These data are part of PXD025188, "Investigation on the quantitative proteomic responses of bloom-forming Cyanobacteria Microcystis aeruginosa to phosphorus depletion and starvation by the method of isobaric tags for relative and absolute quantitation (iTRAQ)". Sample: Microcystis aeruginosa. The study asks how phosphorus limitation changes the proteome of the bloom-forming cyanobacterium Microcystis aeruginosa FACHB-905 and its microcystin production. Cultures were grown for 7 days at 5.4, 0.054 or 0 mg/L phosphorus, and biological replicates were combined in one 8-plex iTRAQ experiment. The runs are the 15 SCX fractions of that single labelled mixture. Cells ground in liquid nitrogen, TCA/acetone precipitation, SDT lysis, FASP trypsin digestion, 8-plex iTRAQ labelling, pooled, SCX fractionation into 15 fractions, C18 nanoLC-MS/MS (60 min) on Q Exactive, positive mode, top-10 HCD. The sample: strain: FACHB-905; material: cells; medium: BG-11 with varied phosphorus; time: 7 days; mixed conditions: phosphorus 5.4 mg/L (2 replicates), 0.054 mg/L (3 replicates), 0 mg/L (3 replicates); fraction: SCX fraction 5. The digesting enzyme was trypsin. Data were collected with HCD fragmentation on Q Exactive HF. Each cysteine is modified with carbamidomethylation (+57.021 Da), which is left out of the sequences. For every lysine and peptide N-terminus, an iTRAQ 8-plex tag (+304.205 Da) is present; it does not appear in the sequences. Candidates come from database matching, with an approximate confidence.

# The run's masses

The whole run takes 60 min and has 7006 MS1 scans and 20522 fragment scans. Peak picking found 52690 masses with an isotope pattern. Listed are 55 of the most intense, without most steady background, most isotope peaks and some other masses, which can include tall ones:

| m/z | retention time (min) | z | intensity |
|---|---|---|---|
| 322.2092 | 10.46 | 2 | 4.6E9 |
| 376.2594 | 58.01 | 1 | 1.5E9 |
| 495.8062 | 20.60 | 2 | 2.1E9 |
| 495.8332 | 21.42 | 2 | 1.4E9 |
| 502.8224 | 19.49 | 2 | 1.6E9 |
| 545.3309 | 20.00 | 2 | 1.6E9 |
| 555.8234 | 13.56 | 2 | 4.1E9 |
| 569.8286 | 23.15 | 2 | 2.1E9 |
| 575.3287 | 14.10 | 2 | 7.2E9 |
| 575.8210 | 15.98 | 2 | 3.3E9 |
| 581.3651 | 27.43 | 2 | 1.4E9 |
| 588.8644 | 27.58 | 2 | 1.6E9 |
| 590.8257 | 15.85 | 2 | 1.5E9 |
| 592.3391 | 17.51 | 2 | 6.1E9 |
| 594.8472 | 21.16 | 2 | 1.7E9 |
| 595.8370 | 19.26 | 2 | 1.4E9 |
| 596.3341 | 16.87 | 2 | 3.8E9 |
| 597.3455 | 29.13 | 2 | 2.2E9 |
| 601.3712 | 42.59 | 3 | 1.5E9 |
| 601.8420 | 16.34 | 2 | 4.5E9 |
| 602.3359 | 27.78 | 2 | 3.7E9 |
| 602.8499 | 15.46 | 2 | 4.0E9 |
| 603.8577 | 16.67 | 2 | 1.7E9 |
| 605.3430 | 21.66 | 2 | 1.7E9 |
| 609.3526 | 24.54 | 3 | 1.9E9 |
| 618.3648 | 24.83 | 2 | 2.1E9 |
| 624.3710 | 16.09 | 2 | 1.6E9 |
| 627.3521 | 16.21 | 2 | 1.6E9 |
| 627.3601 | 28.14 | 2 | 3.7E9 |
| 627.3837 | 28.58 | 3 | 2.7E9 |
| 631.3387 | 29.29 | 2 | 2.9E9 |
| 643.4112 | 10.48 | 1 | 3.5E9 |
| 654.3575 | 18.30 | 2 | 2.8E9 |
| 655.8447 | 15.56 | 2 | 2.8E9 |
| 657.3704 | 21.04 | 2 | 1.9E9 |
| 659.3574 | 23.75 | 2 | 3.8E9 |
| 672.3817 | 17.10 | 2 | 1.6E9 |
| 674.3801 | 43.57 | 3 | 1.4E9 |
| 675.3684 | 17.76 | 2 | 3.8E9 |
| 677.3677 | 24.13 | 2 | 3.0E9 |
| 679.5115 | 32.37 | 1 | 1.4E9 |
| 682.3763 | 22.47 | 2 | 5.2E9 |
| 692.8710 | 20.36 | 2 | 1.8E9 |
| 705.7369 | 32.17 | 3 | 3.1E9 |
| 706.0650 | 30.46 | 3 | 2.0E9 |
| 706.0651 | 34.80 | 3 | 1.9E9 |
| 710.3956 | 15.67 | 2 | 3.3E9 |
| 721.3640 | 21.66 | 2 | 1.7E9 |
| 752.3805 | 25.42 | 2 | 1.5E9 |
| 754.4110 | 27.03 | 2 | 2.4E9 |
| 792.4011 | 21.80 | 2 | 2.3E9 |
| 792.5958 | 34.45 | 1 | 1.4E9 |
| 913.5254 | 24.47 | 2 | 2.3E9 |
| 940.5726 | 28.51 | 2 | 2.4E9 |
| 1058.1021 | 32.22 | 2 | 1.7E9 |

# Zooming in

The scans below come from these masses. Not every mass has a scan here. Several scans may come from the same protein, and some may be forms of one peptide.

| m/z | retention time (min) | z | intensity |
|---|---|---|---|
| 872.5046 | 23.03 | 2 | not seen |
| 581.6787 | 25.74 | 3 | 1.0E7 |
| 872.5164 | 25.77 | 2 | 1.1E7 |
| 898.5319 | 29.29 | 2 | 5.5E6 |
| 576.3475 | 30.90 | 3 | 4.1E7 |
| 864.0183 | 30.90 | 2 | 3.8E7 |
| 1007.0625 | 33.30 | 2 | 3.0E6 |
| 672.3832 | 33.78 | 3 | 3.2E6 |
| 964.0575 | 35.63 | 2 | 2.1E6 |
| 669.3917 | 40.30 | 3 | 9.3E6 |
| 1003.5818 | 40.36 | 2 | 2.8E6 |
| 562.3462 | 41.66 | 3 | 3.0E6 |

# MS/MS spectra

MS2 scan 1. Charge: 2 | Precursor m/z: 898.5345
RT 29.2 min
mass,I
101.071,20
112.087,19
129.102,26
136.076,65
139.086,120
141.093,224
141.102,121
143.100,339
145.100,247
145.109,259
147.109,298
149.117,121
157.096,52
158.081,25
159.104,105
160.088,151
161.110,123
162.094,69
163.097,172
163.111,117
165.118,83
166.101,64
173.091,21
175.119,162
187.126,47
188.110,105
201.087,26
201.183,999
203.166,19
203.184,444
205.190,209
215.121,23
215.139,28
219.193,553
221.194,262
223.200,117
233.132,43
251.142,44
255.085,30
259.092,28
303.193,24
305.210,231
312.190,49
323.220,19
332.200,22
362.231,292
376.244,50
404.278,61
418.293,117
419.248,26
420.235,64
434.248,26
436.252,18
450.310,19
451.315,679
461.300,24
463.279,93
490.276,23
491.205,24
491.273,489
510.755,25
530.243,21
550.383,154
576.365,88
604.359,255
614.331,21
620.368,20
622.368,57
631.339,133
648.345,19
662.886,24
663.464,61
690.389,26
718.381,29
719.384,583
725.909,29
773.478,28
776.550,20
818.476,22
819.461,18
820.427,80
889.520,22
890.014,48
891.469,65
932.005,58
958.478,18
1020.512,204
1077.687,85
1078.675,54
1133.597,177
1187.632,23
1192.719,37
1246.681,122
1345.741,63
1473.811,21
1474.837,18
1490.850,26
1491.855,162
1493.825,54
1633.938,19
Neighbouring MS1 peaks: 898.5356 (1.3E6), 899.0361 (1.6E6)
Peptide call: GELN[+0.9840]TAELLVK [99%]
Peak identities: 305.210 cleaved tag, 362.231 b1, 451.315 y1, 463.279 a2, 491.273 b2, 550.383 y2, 576.365 a3, 604.359 b3, 663.464 y3, 719.384 b4, 776.550 y4, 820.427 b5, 889.520 prec-H2O++, 890.014 prec-NH3++, 891.469 b6, 1020.512 b7, 1077.687 y7, 1133.597 b8, 1192.719 y8, 1246.681 b9, 1345.741 b10

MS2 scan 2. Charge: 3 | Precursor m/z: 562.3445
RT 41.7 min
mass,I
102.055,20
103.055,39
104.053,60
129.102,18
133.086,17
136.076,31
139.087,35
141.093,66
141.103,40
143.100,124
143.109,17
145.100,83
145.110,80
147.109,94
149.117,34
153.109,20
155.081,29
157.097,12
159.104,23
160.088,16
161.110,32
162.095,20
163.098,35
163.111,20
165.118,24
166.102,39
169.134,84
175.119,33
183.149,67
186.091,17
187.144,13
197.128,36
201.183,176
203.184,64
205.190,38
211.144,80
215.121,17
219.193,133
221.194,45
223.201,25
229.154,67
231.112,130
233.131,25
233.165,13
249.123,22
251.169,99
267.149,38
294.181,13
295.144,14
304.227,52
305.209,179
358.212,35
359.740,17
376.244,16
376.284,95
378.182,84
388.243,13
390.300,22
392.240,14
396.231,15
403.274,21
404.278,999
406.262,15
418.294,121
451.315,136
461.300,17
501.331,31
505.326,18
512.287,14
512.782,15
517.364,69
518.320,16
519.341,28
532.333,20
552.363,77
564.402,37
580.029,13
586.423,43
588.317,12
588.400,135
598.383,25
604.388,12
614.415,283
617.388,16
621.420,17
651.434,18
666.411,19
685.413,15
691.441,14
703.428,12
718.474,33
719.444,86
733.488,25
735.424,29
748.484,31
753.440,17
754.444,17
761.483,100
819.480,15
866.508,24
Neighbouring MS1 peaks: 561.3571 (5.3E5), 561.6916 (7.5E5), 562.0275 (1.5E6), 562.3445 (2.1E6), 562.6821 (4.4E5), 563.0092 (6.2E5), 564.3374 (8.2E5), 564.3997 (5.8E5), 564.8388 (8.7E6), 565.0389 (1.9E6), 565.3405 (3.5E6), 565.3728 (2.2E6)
Peptide call: LVAMFAPVTK [90%]
Peak identities: 104.053 immonium M, 305.209 cleaved tag, 390.300 a1, 418.294 b1, 451.315 y1, 517.364 b2, 552.363 y2, 588.400 b3, 651.434 y3, 691.441 a4, 719.444 b4, 748.484 y4, 866.508 b5

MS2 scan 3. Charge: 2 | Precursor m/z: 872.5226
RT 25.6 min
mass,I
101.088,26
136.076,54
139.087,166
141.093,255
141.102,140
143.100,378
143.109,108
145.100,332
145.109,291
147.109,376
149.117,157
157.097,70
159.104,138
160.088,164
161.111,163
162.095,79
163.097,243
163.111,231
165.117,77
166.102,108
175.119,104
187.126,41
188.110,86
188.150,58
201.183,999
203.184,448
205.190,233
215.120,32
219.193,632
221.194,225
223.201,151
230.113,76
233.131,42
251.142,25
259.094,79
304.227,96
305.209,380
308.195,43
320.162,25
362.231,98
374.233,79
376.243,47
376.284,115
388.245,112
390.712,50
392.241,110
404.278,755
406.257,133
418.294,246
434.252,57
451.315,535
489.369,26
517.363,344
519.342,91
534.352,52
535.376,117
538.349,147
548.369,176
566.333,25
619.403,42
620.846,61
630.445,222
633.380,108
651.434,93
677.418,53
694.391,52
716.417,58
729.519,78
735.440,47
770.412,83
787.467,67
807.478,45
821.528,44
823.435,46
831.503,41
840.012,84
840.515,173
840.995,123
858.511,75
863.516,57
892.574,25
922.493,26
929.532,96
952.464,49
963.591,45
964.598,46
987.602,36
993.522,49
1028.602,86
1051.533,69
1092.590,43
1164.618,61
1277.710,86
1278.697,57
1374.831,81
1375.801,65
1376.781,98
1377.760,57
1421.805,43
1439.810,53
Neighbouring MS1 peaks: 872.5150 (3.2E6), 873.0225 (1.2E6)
Peptide call: TLNM[+15.9949]AAAVISK via the M+1 peak [90%]
Peak identities: 305.209 cleaved tag, 406.257 b1, 451.315 y1, 519.342 b2, 538.349 y2, 633.380 b3, 651.434 y3, 716.417 b4-CH4SO, 821.528 y5, 840.012 prec-CH4SO++, 840.515 prec-CH4SO++ 13C, 863.516 prec-NH3++, 892.574 y6, 922.493 b6, 929.532 b7-CH4SO, 963.591 y7, 964.598 y7 13C, 993.522 b7, 1028.602 b8-CH4SO, 1092.590 b8

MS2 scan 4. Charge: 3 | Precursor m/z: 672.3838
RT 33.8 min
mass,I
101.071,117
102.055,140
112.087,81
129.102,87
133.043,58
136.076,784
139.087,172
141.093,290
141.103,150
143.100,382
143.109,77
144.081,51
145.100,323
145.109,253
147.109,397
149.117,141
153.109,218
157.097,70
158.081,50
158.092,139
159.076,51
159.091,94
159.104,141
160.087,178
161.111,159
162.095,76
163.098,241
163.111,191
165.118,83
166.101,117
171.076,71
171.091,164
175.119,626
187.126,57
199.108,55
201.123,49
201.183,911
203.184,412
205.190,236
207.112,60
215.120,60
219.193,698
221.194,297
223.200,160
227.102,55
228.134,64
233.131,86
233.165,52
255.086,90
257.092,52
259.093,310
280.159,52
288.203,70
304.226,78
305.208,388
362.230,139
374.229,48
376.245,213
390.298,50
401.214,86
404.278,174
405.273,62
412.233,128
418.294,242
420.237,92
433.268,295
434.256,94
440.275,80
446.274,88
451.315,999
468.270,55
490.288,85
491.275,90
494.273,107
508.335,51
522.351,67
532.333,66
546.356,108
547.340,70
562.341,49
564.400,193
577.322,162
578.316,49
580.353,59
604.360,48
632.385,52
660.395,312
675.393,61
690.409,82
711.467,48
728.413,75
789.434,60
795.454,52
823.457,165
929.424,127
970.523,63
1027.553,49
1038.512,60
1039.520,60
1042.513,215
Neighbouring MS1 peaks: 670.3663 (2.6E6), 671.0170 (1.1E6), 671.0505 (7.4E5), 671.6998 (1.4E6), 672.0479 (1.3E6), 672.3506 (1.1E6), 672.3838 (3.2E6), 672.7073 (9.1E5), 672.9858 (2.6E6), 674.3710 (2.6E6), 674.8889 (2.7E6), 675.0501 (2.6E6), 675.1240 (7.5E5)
Peptide call: QLNYFGTSSFIK via the M+2 peak [99%]
Peak identities: 101.071 immonium Q, 136.076 immonium Y, 305.208 cleaved tag, 405.273 a1, 433.268 b1, 451.315 y1, 546.356 b2, 564.400 y2, 660.395 b3, 711.467 y3, 823.457 b4, 970.523 b5, 1027.553 b6

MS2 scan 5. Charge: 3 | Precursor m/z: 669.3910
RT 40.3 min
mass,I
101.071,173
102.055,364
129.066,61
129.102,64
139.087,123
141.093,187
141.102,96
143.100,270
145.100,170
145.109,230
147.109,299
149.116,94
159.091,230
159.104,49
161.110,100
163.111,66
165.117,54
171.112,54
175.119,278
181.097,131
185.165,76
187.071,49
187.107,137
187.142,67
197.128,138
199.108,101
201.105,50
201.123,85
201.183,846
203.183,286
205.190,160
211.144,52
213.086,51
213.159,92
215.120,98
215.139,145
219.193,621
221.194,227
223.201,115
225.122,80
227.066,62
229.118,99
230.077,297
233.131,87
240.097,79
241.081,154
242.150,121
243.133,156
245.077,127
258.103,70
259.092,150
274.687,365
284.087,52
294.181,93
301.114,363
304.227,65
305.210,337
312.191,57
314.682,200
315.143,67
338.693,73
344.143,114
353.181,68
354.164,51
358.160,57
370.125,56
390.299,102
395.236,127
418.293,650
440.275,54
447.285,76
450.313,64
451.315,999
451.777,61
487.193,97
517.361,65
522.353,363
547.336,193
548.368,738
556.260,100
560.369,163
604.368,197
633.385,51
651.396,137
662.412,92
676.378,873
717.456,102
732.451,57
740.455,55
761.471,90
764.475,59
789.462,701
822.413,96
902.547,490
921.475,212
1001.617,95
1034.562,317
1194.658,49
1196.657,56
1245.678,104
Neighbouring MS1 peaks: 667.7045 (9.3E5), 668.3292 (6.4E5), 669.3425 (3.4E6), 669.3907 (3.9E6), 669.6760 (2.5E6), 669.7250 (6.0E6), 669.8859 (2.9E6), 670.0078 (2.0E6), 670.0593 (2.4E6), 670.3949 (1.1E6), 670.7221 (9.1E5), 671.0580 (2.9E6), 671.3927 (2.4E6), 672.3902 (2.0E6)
Peptide call: IEEILVEDVNPK [99%]
Peak identities: 102.055 immonium E, 274.687 y2++, 305.210 cleaved tag, 344.143 int VED, 390.299 a1, 418.293 b1, 451.315 y1, 547.336 b2, 548.368 y2, 662.412 y3, 676.378 b3, 761.471 y4, 789.462 b4, 902.547 b5, 1001.617 b6, 1245.678 b8

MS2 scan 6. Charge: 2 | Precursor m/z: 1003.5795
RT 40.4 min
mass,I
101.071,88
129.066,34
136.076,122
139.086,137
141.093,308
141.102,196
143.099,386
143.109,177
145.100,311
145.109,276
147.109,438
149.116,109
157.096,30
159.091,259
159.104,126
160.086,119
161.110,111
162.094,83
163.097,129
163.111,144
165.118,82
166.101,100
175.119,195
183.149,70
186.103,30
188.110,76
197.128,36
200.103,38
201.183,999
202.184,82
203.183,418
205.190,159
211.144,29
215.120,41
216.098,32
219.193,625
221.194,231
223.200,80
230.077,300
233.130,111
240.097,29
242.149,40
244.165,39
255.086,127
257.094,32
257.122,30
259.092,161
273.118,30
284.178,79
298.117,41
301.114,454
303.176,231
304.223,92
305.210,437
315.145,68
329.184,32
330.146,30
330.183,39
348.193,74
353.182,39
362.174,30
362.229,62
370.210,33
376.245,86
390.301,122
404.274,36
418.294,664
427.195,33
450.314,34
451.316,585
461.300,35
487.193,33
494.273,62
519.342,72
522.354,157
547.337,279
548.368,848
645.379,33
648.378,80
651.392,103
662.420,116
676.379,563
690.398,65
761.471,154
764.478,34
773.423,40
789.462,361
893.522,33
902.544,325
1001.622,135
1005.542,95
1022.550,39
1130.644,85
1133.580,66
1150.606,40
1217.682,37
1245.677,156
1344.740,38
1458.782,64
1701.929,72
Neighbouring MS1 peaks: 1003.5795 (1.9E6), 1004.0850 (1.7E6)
The same neutral mass as scan 5, in a different charge state and at about the same time. Recurring here: that scan's b4, b5, b6, b8, y1, y2, y3 and y4.
Peptide call: IEEILVEDVNPK [99%]
Peak identities: 305.210 cleaved tag, 390.301 a1, 418.294 b1, 451.316 y1, 494.273 y6-H2O++, 519.342 a2, 547.337 b2, 548.368 y2, 645.379 y3-NH3, 648.378 a3, 662.420 y3, 676.379 b3, 761.471 y4, 789.462 b4, 902.544 b5, 1001.622 b6, 1005.542 y6, 1130.644 b7, 1217.682 y8, 1245.677 b8, 1344.740 b9, 1458.782 b10

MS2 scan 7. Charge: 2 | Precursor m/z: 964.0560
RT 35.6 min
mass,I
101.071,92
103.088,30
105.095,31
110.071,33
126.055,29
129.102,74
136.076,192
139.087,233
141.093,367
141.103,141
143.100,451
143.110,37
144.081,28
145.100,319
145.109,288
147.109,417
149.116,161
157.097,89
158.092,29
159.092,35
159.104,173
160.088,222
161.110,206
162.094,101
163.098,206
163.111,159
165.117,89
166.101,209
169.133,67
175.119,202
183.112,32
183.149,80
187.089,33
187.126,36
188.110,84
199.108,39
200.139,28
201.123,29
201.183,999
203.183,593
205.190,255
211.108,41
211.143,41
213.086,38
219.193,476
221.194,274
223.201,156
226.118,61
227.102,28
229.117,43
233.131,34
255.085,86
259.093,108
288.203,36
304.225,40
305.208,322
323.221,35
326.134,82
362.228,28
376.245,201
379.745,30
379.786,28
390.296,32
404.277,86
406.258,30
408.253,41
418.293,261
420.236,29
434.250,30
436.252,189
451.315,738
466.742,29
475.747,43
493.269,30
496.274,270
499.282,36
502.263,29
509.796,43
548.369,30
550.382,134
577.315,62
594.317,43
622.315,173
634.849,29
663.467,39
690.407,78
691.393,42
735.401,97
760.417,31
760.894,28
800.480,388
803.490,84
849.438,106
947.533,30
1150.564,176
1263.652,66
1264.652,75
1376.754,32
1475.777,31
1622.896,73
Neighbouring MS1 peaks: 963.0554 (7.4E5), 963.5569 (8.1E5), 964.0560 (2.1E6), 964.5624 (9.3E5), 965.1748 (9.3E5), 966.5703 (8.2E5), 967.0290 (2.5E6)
Peptide call: MGELNTAELLVK via the M+1 peak [90%]
Peak identities: 305.208 cleaved tag, 408.253 a1, 436.252 b1, 451.315 y1, 493.269 b2, 550.382 y2, 594.317 a3, 622.315 b3, 663.467 y3, 735.401 b4, 849.438 b5, 1150.564 b8, 1263.652 b9, 1264.652 b9 13C, 1376.754 b10, 1475.777 b11

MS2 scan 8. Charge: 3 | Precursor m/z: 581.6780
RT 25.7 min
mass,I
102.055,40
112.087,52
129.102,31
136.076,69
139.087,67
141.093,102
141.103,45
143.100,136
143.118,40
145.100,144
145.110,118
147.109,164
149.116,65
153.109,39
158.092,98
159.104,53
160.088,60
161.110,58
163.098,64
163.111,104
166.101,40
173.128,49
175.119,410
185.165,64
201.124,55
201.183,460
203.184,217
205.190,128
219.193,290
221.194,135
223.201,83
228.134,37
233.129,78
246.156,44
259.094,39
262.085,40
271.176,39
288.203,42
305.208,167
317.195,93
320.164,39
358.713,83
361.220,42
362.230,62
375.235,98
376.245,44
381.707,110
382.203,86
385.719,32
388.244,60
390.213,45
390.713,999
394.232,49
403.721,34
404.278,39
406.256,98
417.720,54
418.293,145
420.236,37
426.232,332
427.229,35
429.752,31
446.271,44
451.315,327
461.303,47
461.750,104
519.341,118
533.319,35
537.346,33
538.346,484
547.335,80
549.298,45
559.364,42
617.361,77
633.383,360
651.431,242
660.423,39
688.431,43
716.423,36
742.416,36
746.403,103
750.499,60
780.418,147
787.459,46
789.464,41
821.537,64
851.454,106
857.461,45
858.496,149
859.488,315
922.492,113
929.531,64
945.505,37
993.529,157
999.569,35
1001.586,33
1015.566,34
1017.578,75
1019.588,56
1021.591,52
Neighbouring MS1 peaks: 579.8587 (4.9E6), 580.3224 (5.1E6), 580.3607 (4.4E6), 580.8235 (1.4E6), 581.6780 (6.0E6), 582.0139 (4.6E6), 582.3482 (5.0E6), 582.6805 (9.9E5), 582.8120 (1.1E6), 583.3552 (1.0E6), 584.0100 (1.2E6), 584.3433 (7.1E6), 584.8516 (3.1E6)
Peptide call: TLNM[+15.9949]AAAVISK [99%]
Peak identities: 305.208 cleaved tag, 406.256 b1, 451.315 y1, 519.341 b2, 538.346 y2, 633.383 b3, 651.431 y3, 716.423 b4-CH4SO, 750.499 y4, 780.418 b4, 787.459 b5-CH4SO, 821.537 y5, 851.454 b5, 858.496 b6-CH4SO, 922.492 b6, 929.531 b7-CH4SO, 993.529 b7

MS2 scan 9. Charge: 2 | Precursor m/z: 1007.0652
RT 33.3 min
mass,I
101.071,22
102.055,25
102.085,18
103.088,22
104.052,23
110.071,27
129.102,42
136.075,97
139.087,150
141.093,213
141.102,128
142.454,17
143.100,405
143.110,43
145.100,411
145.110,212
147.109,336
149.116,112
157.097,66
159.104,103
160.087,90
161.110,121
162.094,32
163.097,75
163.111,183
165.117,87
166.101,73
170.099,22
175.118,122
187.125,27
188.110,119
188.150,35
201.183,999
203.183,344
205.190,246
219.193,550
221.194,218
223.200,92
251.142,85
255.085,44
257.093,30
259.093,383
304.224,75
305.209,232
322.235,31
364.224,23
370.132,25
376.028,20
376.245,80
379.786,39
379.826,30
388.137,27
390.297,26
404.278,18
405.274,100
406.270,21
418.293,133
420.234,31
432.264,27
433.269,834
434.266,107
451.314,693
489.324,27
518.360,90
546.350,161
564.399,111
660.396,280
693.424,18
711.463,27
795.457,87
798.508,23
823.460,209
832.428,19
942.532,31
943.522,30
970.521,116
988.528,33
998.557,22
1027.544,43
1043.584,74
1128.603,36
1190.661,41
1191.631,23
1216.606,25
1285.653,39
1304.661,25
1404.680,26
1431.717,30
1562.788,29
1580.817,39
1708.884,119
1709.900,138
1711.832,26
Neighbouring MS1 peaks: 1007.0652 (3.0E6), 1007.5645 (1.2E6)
Peptide call: QLNYFGTSSFIK [99%]
Peak identities: 101.071 immonium Q, 136.075 immonium Y, 305.209 cleaved tag, 405.274 a1, 433.269 b1, 451.314 y1, 518.360 a2, 546.350 b2, 564.399 y2, 660.396 b3, 711.463 y3, 795.457 a4, 798.508 y4, 823.460 b4, 942.532 a5, 970.521 b5, 998.557 prec-NH3++, 1027.544 b6, 1043.584 y7, 1128.603 b7, 1190.661 y8, 1431.717 b10-H2O, 1562.788 b11

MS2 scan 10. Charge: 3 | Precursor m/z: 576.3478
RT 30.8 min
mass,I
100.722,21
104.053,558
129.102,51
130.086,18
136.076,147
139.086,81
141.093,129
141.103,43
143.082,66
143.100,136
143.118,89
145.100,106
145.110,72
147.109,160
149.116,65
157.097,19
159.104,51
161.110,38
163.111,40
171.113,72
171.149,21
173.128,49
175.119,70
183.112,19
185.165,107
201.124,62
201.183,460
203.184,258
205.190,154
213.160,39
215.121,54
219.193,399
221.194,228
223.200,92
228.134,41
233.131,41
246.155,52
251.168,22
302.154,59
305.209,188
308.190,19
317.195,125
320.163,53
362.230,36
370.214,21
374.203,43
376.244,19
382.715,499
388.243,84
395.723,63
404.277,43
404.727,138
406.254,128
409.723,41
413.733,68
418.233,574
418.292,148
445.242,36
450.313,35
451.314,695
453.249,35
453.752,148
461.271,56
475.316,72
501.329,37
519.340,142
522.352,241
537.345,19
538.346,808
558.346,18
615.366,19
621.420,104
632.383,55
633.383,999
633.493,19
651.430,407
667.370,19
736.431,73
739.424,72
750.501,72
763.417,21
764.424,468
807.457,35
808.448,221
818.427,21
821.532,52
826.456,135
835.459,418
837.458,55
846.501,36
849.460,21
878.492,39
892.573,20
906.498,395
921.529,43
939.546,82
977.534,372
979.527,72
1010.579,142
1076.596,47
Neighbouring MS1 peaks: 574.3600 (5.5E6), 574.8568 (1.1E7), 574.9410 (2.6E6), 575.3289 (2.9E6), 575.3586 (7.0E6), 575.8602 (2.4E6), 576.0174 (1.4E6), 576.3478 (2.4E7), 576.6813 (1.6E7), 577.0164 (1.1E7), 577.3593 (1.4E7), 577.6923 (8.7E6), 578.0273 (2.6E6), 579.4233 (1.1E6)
Compared with scan 8, the neutral mass is about 15.99 Da lighter. Shared peaks include scan 8's b1, b2, b3, y1, y2, y3, y4 and y5. Moved by the same mass: that scan's b4 to 764.424, b5 to 835.459, b6 to 906.498, b7 to 977.534.
Peptide call: TLNMAAAVISK [99%]
Peak identities: 104.053 immonium M, 143.082 int AA, 143.118 int AV-CO, 171.113 int AV, 185.165 int VI-CO, 213.160 int VI, 228.134 int LN, 305.209 cleaved tag, 406.254 b1, 451.314 y1, 501.329 b2-H2O, 519.340 b2, 538.346 y2, 615.366 b3-H2O, 633.383 b3, 651.430 y3, 736.431 a4, 750.501 y4, 764.424 b4, 818.427 b5-NH3, 821.532 y5, 835.459 b5, 892.573 y6, 906.498 b6, 977.534 b7, 1076.596 b8

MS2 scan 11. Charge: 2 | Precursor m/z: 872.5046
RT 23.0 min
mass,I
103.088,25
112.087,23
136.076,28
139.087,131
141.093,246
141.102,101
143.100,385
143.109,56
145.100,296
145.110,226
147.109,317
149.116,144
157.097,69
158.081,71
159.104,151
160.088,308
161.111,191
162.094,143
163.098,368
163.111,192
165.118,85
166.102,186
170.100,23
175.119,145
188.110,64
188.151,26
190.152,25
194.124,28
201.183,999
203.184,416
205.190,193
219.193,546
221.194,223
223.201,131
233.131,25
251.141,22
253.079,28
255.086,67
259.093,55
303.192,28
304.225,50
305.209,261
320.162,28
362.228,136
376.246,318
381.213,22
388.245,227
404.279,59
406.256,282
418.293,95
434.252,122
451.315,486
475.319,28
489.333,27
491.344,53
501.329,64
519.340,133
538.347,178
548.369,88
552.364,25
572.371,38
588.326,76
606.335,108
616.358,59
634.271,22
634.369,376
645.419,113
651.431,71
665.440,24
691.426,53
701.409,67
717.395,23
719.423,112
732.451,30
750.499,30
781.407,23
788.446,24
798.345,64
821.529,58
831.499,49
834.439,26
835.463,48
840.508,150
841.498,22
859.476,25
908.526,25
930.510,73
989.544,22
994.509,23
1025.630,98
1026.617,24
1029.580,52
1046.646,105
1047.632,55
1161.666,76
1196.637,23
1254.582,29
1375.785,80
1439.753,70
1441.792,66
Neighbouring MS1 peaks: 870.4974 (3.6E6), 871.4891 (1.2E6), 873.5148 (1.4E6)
Relative to scan 8, this peptide measures about 0.98 Da heavier. Shared peaks include that scan's b1, b2, y1, y2, y3, y4 and y5. Moved by the same mass: scan 8's b3 to 634.369, b4 to 781.407, b7 to 994.509.
Peptide call: TLN[+0.9840]M[+15.9949]AAAVISK [99%]
Peak identities: 305.209 cleaved tag, 406.256 b1, 451.315 y1, 491.344 a2, 501.329 b2-H2O, 519.340 b2, 538.347 y2, 616.358 b3-H2O, 634.369 b3, 651.431 y3, 750.499 y4, 781.407 b4, 788.446 b5-CH4SO, 821.529 y5, 834.439 b5-H2O, 840.508 prec-CH4SO++, 859.476 b6-CH4SO, 930.510 b7-CH4SO, 994.509 b7, 1029.580 b8-CH4SO, 1046.646 y8-CH4SO, 1161.666 y9-CH4SO

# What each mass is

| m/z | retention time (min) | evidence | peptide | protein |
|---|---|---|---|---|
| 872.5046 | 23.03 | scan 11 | TLN[+0.9840]M[+15.9949]AAAVISK | ilvB |
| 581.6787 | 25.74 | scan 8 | TLNM[+15.9949]AAAVISK | ilvB |
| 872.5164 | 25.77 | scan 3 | TLNM[+15.9949]AAAVISK via the M+1 peak | ilvB |
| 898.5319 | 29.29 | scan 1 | GELN[+0.9840]TAELLVK | ilvB |
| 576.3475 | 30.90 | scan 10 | TLNMAAAVISK | ilvB |
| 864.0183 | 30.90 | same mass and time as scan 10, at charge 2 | TLNMAAAVISK | ilvB |
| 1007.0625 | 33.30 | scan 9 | QLNYFGTSSFIK | ilvB |
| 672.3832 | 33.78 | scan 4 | QLNYFGTSSFIK via the M+2 peak | ilvB |
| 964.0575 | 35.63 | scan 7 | MGELNTAELLVK via the M+1 peak | ilvB |
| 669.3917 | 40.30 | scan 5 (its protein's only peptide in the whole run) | IEEILVEDVNPK | miaB (rests on one peptide) |
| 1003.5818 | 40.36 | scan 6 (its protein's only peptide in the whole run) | IEEILVEDVNPK | miaB (rests on one peptide) |
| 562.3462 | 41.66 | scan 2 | LVAMFAPVTK | ilvB |

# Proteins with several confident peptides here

- Scans 1, 2, 3, 4, 7, 8, 9, 10 and 11: 5 peptides of Acetolactate synthase (ilvB, B0JPB2). These scans cover residues 1-12, 117-126, 188-198 and 472-483 of its 550 residues.